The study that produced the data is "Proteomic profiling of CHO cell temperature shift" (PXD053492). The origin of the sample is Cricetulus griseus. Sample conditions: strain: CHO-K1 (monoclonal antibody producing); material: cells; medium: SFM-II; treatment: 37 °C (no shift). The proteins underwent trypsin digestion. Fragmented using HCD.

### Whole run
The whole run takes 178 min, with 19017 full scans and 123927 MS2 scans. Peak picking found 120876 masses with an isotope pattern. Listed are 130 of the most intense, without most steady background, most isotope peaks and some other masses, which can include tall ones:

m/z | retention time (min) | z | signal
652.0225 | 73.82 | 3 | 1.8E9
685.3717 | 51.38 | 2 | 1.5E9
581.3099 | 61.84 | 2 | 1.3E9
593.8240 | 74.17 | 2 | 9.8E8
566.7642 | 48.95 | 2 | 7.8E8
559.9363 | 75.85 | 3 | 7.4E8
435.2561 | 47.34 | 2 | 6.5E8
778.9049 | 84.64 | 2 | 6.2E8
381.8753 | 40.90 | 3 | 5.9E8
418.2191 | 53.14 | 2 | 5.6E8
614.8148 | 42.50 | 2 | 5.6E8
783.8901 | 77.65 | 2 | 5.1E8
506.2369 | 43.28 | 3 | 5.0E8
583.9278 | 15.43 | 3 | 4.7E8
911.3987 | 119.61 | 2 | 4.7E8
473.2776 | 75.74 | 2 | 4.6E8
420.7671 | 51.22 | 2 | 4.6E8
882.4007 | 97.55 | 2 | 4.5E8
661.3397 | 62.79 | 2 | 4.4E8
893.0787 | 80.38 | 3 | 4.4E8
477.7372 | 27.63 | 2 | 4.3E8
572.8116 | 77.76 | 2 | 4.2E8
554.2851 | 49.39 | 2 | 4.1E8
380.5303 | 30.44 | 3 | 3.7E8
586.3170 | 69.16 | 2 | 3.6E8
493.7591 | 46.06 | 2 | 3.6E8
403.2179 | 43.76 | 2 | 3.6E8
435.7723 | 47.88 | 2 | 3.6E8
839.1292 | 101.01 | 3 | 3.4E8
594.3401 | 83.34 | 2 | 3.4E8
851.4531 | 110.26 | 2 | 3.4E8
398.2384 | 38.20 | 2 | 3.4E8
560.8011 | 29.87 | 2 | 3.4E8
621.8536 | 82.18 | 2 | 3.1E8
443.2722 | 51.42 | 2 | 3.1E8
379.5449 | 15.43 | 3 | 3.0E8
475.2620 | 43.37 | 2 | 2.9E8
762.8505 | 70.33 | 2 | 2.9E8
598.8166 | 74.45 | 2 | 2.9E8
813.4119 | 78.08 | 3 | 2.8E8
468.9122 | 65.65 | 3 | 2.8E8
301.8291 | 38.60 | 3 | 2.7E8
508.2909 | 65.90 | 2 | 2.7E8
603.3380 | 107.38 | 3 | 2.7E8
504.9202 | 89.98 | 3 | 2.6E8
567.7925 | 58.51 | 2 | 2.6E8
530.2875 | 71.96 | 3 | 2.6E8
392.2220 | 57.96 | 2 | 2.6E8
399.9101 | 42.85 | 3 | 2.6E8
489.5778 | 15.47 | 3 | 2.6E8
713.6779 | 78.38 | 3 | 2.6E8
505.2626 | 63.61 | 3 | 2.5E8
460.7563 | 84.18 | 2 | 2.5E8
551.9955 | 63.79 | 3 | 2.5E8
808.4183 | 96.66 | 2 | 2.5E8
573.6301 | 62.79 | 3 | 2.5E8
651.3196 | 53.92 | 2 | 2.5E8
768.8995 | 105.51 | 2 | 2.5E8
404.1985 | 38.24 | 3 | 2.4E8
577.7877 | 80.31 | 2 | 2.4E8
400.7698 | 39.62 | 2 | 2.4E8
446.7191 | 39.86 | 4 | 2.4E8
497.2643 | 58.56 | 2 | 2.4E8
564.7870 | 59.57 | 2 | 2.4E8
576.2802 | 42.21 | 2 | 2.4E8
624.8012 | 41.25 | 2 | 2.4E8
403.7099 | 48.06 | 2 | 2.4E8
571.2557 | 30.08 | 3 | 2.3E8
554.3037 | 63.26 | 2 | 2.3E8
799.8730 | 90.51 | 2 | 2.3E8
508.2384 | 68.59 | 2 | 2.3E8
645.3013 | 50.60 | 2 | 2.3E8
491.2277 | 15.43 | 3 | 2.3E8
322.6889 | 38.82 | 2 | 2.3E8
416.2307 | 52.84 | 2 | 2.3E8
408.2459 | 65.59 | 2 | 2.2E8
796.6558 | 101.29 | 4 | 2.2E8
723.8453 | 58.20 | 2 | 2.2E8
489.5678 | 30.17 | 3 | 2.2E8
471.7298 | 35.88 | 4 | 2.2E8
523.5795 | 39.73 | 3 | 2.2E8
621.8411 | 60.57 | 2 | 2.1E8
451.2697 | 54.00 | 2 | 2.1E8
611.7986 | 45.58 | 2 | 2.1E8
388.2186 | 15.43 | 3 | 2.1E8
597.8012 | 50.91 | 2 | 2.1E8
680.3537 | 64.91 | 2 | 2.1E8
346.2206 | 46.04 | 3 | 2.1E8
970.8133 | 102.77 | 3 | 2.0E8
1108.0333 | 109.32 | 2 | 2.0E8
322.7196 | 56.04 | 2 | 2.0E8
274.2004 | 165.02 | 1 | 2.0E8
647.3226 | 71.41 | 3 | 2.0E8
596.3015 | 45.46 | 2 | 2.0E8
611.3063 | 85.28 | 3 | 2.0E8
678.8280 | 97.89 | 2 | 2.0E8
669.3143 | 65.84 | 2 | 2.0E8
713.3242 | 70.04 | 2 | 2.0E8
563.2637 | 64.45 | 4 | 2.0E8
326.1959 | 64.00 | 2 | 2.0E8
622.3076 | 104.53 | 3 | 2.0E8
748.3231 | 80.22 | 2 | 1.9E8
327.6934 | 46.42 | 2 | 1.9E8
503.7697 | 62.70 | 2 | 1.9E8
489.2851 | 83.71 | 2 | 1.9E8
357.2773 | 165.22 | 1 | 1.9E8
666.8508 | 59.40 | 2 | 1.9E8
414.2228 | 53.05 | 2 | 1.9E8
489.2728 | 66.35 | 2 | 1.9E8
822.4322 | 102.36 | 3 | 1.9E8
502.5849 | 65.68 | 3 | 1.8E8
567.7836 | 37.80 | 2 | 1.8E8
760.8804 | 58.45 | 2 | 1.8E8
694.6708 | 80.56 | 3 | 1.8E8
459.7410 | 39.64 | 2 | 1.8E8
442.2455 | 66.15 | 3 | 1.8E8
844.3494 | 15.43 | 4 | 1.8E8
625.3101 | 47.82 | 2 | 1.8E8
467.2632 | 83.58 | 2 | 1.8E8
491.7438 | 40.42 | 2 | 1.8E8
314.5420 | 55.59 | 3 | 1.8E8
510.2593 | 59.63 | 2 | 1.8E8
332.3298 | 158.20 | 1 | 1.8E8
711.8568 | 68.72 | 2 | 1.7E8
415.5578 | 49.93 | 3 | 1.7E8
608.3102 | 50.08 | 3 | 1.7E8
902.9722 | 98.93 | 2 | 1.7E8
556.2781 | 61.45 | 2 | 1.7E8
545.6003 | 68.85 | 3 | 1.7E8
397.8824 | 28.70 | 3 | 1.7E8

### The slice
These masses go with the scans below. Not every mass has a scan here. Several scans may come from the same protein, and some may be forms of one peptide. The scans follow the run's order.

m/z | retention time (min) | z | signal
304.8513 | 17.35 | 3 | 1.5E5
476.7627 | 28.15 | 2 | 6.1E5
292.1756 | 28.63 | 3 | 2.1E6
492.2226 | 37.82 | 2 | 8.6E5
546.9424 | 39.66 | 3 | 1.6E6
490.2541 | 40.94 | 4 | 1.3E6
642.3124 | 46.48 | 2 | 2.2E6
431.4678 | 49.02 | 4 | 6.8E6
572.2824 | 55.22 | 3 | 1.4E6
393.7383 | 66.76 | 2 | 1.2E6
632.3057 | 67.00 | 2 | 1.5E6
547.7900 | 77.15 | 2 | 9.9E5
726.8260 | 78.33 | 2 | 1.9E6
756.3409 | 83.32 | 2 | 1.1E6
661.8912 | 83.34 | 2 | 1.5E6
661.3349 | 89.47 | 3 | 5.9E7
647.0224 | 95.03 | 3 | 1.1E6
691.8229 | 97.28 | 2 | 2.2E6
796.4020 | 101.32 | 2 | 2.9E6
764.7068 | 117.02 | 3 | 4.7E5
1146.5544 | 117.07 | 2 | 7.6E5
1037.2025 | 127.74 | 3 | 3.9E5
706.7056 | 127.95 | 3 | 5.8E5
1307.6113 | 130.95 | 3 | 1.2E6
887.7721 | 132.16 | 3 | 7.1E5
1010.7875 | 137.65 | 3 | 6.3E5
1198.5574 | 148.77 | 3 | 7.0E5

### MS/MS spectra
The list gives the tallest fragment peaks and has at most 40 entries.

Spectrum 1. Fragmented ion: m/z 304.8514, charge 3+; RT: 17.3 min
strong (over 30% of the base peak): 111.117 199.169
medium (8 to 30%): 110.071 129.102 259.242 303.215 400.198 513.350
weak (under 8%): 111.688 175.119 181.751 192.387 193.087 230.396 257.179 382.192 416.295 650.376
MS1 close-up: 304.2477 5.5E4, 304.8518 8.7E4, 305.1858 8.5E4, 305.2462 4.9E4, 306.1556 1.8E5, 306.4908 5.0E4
Top candidate: HYVPIKR
Confidence in the match: very strong
Ions assigned:
imm H: 110.071
y1: 175.119
y4^2: 257.179
y2: 303.215
b3-H2O: 382.192
b3: 400.198
y3: 416.295
y4: 513.350

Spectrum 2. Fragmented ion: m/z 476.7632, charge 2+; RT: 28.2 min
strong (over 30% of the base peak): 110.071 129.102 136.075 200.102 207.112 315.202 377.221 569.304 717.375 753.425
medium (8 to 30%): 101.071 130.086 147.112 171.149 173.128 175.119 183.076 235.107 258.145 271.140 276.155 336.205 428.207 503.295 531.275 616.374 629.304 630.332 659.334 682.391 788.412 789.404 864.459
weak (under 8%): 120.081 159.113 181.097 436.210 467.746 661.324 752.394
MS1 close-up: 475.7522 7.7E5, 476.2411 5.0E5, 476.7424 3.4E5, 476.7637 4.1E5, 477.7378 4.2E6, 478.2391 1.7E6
Top candidate: AQALPNGGPK
Confidence in the match: strong
Ions assigned:
imm Q: 101.071
y1-H2O: 129.102
y1-NH3: 130.086
y1: 147.112
b2-NH3: 183.076
b2: 200.102
b3: 271.140
y8^2: 377.221
y6: 569.304
y7: 682.391
y8: 753.425
b9-H2O: 788.412
y9-NH3: 864.459

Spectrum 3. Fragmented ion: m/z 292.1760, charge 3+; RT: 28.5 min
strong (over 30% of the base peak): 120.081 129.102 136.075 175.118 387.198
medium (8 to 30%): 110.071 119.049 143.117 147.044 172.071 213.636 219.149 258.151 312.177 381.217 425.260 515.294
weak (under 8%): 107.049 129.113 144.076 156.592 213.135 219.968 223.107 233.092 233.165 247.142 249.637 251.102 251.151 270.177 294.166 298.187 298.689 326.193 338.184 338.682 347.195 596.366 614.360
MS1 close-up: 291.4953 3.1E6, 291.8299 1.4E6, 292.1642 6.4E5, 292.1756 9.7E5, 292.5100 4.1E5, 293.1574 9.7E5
Top candidate: IFVKPDR
Confidence in the match: very strong
Ions assigned:
imm F: 120.081
imm R: 129.113
y1: 175.118
a2: 233.165
y4-NH3^2: 249.637
y4^2: 258.151
y6^2: 381.217
y3: 387.198
y4: 515.294
y5: 614.360

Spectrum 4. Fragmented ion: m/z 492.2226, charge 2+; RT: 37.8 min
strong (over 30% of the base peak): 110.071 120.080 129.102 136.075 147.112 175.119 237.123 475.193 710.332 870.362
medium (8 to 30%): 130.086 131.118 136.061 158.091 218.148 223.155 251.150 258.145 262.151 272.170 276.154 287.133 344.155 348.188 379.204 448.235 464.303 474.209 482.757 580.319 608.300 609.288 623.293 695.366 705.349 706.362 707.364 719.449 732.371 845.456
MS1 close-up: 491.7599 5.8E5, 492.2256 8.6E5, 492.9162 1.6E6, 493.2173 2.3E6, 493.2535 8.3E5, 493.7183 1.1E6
Top candidate: IC[+57.0215]SFEEAK
Confidence in the match: strong
Ions assigned:
imm F: 120.080
y1-H2O: 129.102
y1-NH3: 130.086
y1: 147.112
y2: 218.148
y5: 623.293
y6: 710.332
y7: 870.362
Likely interfering peptide: HLEDIVEK [z=2] - b2 251.150, y2 276.154, b5 608.300, b6 707.364, y6 732.371, y7 845.456

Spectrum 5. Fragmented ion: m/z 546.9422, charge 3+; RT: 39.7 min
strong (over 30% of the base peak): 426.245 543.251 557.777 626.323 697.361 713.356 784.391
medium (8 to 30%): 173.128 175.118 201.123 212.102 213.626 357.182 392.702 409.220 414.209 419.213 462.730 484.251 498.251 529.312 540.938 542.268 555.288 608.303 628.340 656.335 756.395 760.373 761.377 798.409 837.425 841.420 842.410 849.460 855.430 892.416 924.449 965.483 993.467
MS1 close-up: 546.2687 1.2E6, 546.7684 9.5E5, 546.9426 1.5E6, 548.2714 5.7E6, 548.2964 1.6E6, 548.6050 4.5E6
Top candidate: RADAELGAGTAAEPGPR
Confidence in the match: very strong
Ions assigned:
y1: 175.118
y4^2: 213.626
b7^2: 357.182
b8^2: 392.702
y4-NH3: 409.220
b4: 414.209
y9-H2O^2: 419.213
y4: 426.245
b10-H2O^2: 462.730
b11-H2O^2: 498.251
p-H2O^3: 540.938
b5: 543.251
y5: 555.288
y6: 626.323
a6: 628.340
b6: 656.335
y7: 697.361
b7: 713.356
a8: 756.395
b8: 784.391
y8: 798.409
y9-H2O: 837.425
b9: 841.420
y9: 855.430
b10-H2O: 924.449
y11-H2O: 965.483

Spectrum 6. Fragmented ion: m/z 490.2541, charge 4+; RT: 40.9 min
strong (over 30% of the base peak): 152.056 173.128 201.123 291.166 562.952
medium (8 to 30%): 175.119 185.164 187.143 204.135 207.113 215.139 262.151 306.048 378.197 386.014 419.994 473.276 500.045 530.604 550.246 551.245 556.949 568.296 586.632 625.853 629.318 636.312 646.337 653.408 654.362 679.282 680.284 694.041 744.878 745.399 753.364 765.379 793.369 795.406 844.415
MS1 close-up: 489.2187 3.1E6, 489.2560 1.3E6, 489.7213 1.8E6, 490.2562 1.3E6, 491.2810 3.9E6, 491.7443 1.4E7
Top candidate: SIAPTGHLHTVEFHQQR
Confidence in the match: strong
Ions assigned:
a2: 173.128
y1: 175.119
b2: 201.123
y13^3: 530.604
y14^3: 562.952
y4: 568.296
y15^3: 586.632
b7-H2O: 646.337
y12^2: 744.878
y13^2: 795.406
y6: 844.415

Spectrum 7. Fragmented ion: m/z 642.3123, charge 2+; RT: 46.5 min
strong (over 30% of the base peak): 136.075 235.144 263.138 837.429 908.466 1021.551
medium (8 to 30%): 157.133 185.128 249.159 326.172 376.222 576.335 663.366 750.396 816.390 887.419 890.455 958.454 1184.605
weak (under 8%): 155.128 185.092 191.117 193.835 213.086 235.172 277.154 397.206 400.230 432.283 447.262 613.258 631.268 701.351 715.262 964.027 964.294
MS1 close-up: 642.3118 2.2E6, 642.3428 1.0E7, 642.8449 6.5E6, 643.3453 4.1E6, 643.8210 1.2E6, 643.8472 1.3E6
Top candidate: DPLAADETAPQR
Confidence in the match: strong
Ions assigned:
a2: 185.092
b2: 213.086
b3: 326.172
b4: 397.206
y3: 400.230
y6: 701.351
y7: 816.390
y8: 887.419
y9: 958.454

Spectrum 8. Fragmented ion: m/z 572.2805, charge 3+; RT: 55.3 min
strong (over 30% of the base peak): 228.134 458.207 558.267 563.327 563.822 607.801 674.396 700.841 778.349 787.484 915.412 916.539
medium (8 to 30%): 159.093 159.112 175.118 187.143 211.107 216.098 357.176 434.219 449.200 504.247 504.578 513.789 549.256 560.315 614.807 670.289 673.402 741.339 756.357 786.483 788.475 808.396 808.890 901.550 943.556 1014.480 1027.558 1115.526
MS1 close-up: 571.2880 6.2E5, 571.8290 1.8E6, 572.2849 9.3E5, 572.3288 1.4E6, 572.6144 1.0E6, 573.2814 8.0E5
Top candidate: VSQWVTVHTQDVC[+57.0215]R
Confidence in the match: very strong
Ions assigned:
imm W: 159.093
a2: 159.112
y1: 175.118
y3: 434.219
y7-H2O^2: 449.200
y7^2: 458.207
y9^2: 558.267
y10^2: 607.801
y11^2: 700.841
y12-NH3^2: 756.357
y6: 778.349
y7: 915.412
y8: 1014.480
y9: 1115.526
Likely interfering peptide: VQEIITNAVR [z=2] - b2 228.134, b3 357.176, y5 560.315, y6 673.402, y7 786.483

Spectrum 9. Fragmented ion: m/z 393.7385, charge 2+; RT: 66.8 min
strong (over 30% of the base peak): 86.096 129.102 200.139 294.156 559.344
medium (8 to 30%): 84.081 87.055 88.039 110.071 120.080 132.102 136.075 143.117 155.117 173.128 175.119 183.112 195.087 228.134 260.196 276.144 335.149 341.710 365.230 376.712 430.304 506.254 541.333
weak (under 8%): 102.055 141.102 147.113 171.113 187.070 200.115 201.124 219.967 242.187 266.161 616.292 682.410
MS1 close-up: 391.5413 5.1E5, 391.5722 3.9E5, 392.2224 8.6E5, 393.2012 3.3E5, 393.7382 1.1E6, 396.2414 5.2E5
Top candidate: NIEGLKL
Confidence in the match: strong
Ions assigned:
imm K-NH3: 84.081
imm L/I: 86.096
a1: 87.055
imm E: 102.055
y1: 132.102
GL-CO internal: 143.117
GL internal: 171.113
EG internal: 187.070
a2: 200.139
b2: 228.134
y2-H2O: 242.187
y2: 260.196
y4: 430.304
y5-H2O: 541.333
y5: 559.344

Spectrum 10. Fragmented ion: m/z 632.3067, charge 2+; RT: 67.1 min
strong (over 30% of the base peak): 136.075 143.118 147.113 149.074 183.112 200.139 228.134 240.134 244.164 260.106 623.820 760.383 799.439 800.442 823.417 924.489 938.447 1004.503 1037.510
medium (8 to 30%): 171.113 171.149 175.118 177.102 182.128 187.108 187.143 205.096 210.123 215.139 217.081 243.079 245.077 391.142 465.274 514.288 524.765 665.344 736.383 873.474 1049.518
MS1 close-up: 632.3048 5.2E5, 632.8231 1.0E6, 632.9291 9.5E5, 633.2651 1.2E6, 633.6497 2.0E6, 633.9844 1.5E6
Top candidate: MQMINSSDLPK
Confidence in the match: very strong
Ions assigned:
y1: 147.113
b2-NH3: 243.079
y2: 244.164
b2: 260.106
b3: 391.142
y7: 760.383
y8: 873.474
y9: 1004.503

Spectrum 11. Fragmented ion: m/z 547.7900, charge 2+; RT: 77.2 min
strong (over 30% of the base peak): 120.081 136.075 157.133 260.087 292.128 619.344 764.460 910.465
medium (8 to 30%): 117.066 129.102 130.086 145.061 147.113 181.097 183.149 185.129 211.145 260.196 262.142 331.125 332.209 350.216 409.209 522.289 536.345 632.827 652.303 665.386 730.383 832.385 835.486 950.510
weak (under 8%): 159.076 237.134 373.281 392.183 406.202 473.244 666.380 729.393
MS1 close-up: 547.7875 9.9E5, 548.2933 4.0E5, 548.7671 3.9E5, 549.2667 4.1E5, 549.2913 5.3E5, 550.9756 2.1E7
Top candidate: SGDAVEYLLK
Confidence in the match: very strong
Ions assigned:
a2: 117.066
y1-H2O: 129.102
y1-NH3: 130.086
imm Y: 136.075
b2: 145.061
y1: 147.113
b3: 260.087
y2: 260.196
b4: 331.125
y3: 373.281
VEY internal: 392.183
y4: 536.345
y5: 665.386
y6: 764.460
y7: 835.486
y8: 950.510

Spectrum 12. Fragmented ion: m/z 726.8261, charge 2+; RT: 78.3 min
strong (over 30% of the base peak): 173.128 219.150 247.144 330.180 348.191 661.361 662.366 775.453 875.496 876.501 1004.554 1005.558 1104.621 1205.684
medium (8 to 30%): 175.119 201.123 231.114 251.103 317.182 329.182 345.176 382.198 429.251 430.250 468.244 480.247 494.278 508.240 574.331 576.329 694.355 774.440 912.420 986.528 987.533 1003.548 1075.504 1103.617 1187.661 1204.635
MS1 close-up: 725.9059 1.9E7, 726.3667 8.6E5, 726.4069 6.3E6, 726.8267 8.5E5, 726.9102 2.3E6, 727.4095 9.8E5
Top candidate: FTEYSMTSSIMR
Confidence in the match: strong
Ions assigned:
y1: 175.119
b2-H2O: 231.114
y6: 694.355
y8: 912.420
y9: 1075.504
Likely interfering peptide: FVTVQTISGTGALR [z=2] - b2 247.144, b3 348.191, y6 574.331, y7 661.361, y9 875.496, y10 1003.548

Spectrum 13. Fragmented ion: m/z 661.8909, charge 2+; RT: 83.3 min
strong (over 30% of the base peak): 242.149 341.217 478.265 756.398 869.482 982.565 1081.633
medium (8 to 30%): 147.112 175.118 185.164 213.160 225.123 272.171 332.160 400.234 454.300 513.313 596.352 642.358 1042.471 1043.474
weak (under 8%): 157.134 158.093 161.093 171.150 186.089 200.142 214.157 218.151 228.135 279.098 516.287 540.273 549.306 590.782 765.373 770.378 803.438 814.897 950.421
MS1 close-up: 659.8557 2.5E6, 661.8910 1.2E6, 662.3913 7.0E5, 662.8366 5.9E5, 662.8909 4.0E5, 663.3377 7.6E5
Top candidate: LQVILNEIQPR
Confidence in the match: very strong
Ions assigned:
y1-NH3: 158.093
y1: 175.118
VI-CO internal: 185.164
VI internal: 213.160
a2: 214.157
b2-NH3: 225.123
QV internal: 228.135
b2: 242.149
y2: 272.171
b3: 341.217
y3: 400.234
b4: 454.300
y4: 513.313
y5: 642.358
y6: 756.398
y7: 869.482
y8: 982.565
y9: 1081.633

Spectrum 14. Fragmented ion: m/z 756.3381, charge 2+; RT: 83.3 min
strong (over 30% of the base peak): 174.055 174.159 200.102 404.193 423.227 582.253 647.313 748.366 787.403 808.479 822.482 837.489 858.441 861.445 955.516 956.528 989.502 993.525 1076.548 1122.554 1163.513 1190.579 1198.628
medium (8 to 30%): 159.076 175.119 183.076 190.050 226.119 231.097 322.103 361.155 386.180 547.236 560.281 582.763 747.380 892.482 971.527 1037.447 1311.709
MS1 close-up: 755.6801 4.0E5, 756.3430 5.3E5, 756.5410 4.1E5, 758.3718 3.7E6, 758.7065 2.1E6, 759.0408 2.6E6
Top candidate: unassigned

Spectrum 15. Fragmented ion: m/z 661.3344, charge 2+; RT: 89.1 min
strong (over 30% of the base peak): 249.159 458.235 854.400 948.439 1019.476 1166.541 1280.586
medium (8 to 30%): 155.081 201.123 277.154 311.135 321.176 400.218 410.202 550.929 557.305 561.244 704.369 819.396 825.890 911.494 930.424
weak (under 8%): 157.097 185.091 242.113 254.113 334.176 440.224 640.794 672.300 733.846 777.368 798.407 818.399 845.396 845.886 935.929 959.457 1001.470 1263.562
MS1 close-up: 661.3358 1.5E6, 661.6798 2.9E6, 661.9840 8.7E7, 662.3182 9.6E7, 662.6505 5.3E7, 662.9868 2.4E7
Top candidate: DLSAEELAAFQK
Confidence in the match: weak
Ions assigned:
a2: 201.123
Likely interfering peptide: LYGPSSVNFAEDFVHSSK [z=3] - b2 277.154, y3 321.176, b3 334.176, y4 458.235, y5 557.305, y6 704.369, b8 818.399, y7 819.396, y8 948.439, y9 1019.476, y10 1166.541, b12 1280.586

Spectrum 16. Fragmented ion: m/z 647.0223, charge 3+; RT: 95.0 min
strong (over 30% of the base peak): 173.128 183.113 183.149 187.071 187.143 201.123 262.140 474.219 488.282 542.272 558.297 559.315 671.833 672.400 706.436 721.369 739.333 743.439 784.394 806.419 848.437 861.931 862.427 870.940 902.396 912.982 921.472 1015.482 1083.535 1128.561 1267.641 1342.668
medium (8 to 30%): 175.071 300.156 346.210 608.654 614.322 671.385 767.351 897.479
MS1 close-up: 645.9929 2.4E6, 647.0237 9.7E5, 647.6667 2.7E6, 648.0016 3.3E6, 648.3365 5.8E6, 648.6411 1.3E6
Top candidate: LRDGNLDLGELAIAAAAQK
Confidence in the match: strong
Ions assigned:
LGE internal: 300.156
y3: 346.210
y5: 488.282
b10^2: 542.272
y6: 559.315
y7: 672.400
y8: 743.439
b7: 784.394
b8: 897.479
b10: 1083.535
b12: 1267.641
Likely interfering peptide: VTEGLVDVILYHQPDDK [z=3] - b2 201.123, y2 262.140, y4 474.219, y6 739.333, y7 902.396, y8 1015.482, y9 1128.561

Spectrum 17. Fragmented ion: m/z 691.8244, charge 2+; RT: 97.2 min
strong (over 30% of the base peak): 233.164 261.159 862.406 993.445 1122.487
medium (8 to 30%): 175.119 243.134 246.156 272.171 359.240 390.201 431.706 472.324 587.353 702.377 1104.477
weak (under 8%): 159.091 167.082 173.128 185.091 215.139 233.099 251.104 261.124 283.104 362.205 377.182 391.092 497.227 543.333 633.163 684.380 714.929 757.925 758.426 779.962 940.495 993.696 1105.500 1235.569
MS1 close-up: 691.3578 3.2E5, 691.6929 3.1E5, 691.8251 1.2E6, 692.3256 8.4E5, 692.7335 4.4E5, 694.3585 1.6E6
Top candidate: FLEMC[+57.0215]DDLLAR
Confidence in the match: very strong
Ions assigned:
y1: 175.119
LE-CO internal: 215.139
a2: 233.164
LE internal: 243.134
y2: 246.156
b2: 261.159
y3: 359.240
a3: 362.205
b3: 390.201
C[+57.0215]DD internal: 391.092
y7^2: 431.706
y4: 472.324
y8^2: 497.227
y5: 587.353
y6: 702.377
y7: 862.406
y8: 993.445
y9-H2O: 1104.477
y9: 1122.487
y10: 1235.569

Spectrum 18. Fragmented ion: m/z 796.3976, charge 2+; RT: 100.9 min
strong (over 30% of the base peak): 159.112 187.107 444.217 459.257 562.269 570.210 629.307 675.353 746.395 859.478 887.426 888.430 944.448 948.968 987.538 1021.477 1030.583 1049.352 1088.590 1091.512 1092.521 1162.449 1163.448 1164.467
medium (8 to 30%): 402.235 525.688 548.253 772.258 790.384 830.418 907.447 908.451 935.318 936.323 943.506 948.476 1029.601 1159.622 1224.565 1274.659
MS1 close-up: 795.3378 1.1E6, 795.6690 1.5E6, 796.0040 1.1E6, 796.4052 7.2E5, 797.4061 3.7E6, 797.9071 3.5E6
Top candidate: SVMDATQIAGLNCLR
Confidence in the match: very strong
Ions assigned:
a2: 159.112
b2: 187.107
y6: 675.353
y7: 746.395
y8: 859.478
y9: 987.538
y10: 1088.590
y11: 1159.622
y12: 1274.659

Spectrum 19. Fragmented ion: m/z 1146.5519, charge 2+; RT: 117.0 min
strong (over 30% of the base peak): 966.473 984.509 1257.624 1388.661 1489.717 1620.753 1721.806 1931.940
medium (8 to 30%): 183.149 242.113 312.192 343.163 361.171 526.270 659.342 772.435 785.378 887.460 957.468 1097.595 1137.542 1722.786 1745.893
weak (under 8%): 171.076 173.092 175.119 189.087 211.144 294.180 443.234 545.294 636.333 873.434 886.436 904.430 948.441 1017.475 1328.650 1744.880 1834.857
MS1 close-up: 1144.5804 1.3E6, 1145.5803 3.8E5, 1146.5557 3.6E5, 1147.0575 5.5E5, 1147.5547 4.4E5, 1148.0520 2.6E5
Top candidate: STATPLTMTMC[+57.0215]LPDLNEIQR
Confidence in the match: very strong
Ions assigned:
b2-H2O: 171.076
TA internal: 173.092
y1: 175.119
PL-CO internal: 183.149
b2: 189.087
PL internal: 211.144
b3-H2O: 242.113
TPL-H2O internal: 294.180
TPL internal: 312.192
b4-H2O: 343.163
b4: 361.171
PLTM internal: 443.234
y4: 545.294
y5: 659.342
y6: 772.435
b8-H2O: 785.378
b9-H2O: 886.436
y7: 887.460
b9: 904.430
y16-H2O^2: 957.468
y16^2: 966.473
y8: 984.509
b10-H2O: 1017.475
y9: 1097.595
p-H2O^2: 1137.542
y10: 1257.624
y11: 1388.661
y12: 1489.717
y13: 1620.753
y14: 1721.806
y15: 1834.857
y16: 1931.940

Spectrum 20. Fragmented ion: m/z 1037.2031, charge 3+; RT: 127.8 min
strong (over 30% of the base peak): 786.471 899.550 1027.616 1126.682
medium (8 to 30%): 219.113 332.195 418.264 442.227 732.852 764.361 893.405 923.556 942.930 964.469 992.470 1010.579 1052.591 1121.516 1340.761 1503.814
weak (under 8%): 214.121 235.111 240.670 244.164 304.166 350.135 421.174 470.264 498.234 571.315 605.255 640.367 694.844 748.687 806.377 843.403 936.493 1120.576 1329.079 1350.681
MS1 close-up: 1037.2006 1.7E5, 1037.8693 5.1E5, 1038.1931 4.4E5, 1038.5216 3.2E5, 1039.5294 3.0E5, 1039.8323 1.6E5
Top candidate: AFSDPFVEAEKSNLAYDVVQLPTGLTGIK
Confidence in the match: weak
Next best: AFSDPFVEAEKSNIAYDVVQLPTGLTGIK, weak
Ions assigned for the first candidate:
b2: 219.113
FSD internal: 350.135
y4: 418.264
b4: 421.174
DVVQ internal: 442.227
PTGLT internal: 470.264
b7: 764.361
y8: 786.471
b8: 893.405
y9: 899.550
y18-NH3^2: 936.493
b17^2: 942.930
b18^2: 992.470
y10-NH3: 1010.579
y10: 1027.616
y11: 1126.682
y13: 1340.761

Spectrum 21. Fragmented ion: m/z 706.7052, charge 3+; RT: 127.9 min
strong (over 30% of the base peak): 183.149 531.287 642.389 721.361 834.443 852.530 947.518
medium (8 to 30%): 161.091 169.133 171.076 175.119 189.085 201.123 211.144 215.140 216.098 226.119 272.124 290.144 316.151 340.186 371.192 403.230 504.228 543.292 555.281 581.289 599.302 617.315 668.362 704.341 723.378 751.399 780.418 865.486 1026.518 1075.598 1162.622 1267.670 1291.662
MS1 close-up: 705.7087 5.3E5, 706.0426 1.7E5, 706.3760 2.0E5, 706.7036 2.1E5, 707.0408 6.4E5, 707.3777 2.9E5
Top candidate: TSTVDLPIESQLLW[+3.9949]QLDR
Confidence in the match: strong
Ions assigned:
a2: 161.091
b2-H2O: 171.076
y1: 175.119
LP-CO internal: 183.149
b2: 189.085
TV internal: 201.123
LP internal: 211.144
SQ internal: 216.098
b3-H2O: 272.124
y2: 290.144
TVD internal: 316.151
PIE internal: 340.186
b4-H2O: 371.192
y3: 403.230
b5: 504.228
y4: 531.287
b6-H2O: 599.302
b6: 617.315
PIESQL internal: 668.362
y5-NH3: 704.341
y5: 721.361
y12^2: 751.399
y6: 834.443
y7: 947.518
y8: 1075.598
y9: 1162.622
y10: 1291.662

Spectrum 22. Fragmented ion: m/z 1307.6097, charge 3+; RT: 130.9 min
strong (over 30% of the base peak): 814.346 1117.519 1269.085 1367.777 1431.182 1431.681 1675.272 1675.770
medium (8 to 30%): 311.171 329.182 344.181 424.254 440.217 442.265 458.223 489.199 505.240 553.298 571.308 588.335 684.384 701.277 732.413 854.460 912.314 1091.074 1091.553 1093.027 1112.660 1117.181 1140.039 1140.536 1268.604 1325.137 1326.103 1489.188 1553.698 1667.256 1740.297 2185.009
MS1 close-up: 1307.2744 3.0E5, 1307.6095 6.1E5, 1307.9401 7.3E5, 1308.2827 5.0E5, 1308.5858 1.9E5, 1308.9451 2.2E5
Top candidate: LNTLEPFEDPDLPTN[+0.9840]ELDESEKEDMVTMVLQEAK
Confidence in the match: very weak
Ions assigned:
b3-H2O: 311.171
b3: 329.182
TLE internal: 344.181
b4-H2O: 424.254
b4: 442.265
y4-NH3: 458.223
PFED internal: 489.199
b5-H2O: 553.298
b5: 571.308
y5: 588.335
PFEDPD internal: 701.277
y22^2: 1269.085
y25^2: 1431.681
y26^2: 1489.188
y27^2: 1553.698
b29^2: 1667.256
y29^2: 1675.770
y30^2: 1740.297

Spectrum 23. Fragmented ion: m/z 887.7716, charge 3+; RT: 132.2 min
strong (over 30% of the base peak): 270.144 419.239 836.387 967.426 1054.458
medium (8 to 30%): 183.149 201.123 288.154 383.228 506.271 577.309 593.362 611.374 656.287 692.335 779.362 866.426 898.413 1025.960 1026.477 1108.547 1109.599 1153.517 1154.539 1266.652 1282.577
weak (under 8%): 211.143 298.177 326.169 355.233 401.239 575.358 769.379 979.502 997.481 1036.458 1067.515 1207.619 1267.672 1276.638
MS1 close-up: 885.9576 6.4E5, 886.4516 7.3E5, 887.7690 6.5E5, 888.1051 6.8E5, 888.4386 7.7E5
Top candidate: TVSLPLPDLGASDLEVSMGSDASPFR
Confidence in the match: very strong
Ions assigned:
LP-CO internal: 183.149
b2: 201.123
LP internal: 211.143
b3-H2O: 270.144
b3: 288.154
SLP internal: 298.177
LPD internal: 326.169
b4-H2O: 383.228
b4: 401.239
y3: 419.239
y4: 506.271
y5: 577.309
b6-H2O: 593.362
b6: 611.374
y6: 692.335
y7: 779.362
y8: 836.387
y9: 967.426
y20^2: 1025.960
y10-H2O: 1036.458
y10: 1054.458
y11: 1153.517
b13: 1266.652
y12: 1282.577

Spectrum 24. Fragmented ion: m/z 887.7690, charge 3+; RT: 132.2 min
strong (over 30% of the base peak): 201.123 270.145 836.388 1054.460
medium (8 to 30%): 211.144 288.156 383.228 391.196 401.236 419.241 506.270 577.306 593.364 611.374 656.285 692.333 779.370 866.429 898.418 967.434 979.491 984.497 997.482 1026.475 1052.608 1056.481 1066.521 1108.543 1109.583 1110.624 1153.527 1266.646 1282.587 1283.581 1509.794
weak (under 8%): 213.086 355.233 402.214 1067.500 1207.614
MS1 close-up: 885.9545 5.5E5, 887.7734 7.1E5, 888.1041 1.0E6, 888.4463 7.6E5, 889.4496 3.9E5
Same precursor as scan 23 and at about the same time. Recurring here: scan 23's y5, y6, y7, y8, y9, y10, y11 and y12.
Top candidate: TVSLPLPDLGASDLEVSMGSDASPFR
Confidence in the match: very strong
Ions assigned:
b2: 201.123
LP internal: 211.144
PD internal: 213.086
b3-H2O: 270.145
b3: 288.156
b4-H2O: 383.228
b4: 401.236
y3-NH3: 402.214
y3: 419.241
y4: 506.270
y5: 577.306
b6-H2O: 593.364
b6: 611.374
y6: 692.333
y7: 779.370
y8: 836.388
y9: 967.434
y10: 1054.460
y11: 1153.527
b13: 1266.646
y12: 1282.587
y12 isotope: 1283.581

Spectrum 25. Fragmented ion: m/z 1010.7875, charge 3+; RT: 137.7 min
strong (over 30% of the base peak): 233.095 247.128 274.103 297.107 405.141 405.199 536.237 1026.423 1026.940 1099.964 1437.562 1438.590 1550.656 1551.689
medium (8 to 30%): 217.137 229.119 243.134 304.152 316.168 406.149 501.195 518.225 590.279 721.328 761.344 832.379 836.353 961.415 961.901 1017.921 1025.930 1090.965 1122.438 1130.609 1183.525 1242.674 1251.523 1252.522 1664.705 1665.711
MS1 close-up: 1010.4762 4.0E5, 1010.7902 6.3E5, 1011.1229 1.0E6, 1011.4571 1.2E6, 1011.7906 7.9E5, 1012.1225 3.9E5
Top candidate: AMIEEFDKDGDGEINQEEFIAIMTGDI
Confidence in the match: very strong
Ions assigned:
y2-H2O: 229.119
MT internal: 233.095
IE internal: 243.134
y2: 247.128
TGD internal: 274.103
y3: 304.152
b3: 316.168
MTGD internal: 405.141
y4: 405.199
NQEE internal: 501.195
y5-H2O: 518.225
y5: 536.237
b6: 721.328
b7: 836.353
b17^2: 961.415
b18^2: 1025.930
b19-NH3^2: 1090.965
b11: 1251.523
b11 isotope: 1252.522
b13: 1437.562
b14: 1550.656
b15: 1664.705
b15 isotope: 1665.711

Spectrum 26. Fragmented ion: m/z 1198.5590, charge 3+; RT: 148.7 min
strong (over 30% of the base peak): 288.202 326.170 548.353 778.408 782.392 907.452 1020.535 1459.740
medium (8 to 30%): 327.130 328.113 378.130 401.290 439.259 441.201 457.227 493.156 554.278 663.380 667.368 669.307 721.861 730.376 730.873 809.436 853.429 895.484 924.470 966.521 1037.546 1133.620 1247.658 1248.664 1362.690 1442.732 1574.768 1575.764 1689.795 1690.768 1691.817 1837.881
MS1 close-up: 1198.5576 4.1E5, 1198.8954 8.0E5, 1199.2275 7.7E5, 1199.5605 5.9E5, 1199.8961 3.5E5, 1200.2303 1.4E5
Top candidate: LDLDPDIIAALDDDFDFDDPDNLLEDDFILR
Confidence in the match: very strong
Ions assigned:
y2: 288.202
LDP internal: 326.170
PDN internal: 327.130
DPD internal: 328.113
DDF internal: 378.130
y3: 401.290
DLDP internal: 441.201
b4: 457.227
DDDF internal: 493.156
y4: 548.353
b5: 554.278
y5: 663.380
b6: 669.307
y12-NH3^2: 721.861
y12^2: 730.376
y12^2 isotope: 730.873
y6: 778.408
b7: 782.392
b8: 895.484
y7: 907.452
b9: 966.521
y8: 1020.535
b10: 1037.546
y9: 1133.620
y10: 1247.658
y10 isotope: 1248.664
y11: 1362.690
y12: 1459.740
y13: 1574.768
y13 isotope: 1575.764
y14: 1689.795

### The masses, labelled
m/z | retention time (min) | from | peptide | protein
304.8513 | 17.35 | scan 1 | HYVPIKR | Poglut3
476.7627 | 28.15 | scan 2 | AQALPNGGPK | Ube2o
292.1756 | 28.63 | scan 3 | IFVKPDR | Mrpl11
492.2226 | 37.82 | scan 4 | IC[+57.0215]SFEEAK | Serine/threonine-protein phosphatase (A0A8C2LK83)
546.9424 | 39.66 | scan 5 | RADAELGAGTAAEPGPR | Exosc5
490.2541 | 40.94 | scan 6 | SIAPTGHLHTVEFHQQR | Trmt61a
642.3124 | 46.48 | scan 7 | DPLAADETAPQR | Ltv1
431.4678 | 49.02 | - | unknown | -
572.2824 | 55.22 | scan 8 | VSQWVTVHTQDVC[+57.0215]R | Trmt61a
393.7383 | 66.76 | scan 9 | NIEGLKL | Ltv1
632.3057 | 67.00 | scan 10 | MQMINSSDLPK | Ltv1
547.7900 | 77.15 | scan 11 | SGDAVEYLLK | General transcription factor IIH subunit 4 (A0A061IKW4)
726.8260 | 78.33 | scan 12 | FTEYSMTSSIMR | Ltv1
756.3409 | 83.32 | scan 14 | unknown | -
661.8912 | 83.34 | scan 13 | LQVILNEIQPR | Thada
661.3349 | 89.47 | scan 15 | DLSAEELAAFQK (uncertain) | Mrpl11, if the peptide is right
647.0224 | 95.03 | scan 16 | LRDGNLDLGELAIAAAAQK | General transcription factor IIH subunit 4 (A0A061IKW4)
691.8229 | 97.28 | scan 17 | FLEMC[+57.0215]DDLLAR | Hspa4
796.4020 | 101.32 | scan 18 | SVMDATQIAGLNCLR | Hspa4
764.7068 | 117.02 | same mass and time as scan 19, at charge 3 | STATPLTMTMC[+57.0215]LPDLNEIQR | POFUT1
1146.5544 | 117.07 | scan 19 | STATPLTMTMC[+57.0215]LPDLNEIQR | POFUT1
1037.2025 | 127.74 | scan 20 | AFSDPFVEAEKSNLAYDVVQLPTGLTGIK (I or L uncertain) | Hspa4
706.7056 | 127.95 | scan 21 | TSTVDLPIESQLLW[+3.9949]QLDR | Hspa4
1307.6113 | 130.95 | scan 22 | LNTLEPFEDPDLPTN[+0.9840]ELDESEKEDMVTMVLQEAK (only a guess) | Ltv1, if the peptide is right
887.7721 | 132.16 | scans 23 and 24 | TVSLPLPDLGASDLEVSMGSDASPFR | Trmt61a
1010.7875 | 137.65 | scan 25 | AMIEEFDKDGDGEINQEEFIAIMTGDI | Cetn3
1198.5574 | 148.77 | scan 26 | LDLDPDIIAALDDDFDFDDPDNLLEDDFILR | Ltv1

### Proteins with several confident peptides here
- Scans 6, 8, 23 and 24: 3 peptides of tRNA (adenine(58)-N(1))-methyltransferase catalytic subunit TRMT61A (Trmt61a, G3H378). These scans cover residues 124-140, 153-166 and 242-267 of its 290 residues.
- Scans 7, 9, 10, 12 and 26: 5 peptides of Protein LTV1 homolog (Ltv1, A0A9J7FHW2). These scans cover residues 27-38, 135-165, 237-248, 399-409 and 465-471 of its 471 residues. Scan 22 may belong here too.
- Scans 11 and 16: 2 peptides of General transcription factor IIH subunit 4 (H671_1g3175, A0A061IKW4). These scans cover residues 869-878 and 1087-1105 of its 1461 residues.
- Scans 17, 18, 20 and 21: 4 peptides of Heat shock 70 kDa protein 4 (Hspa4, A0A9J7JVZ4). These scans cover residues 74-102, 155-169, 306-316 and 574-591 of its 840 residues.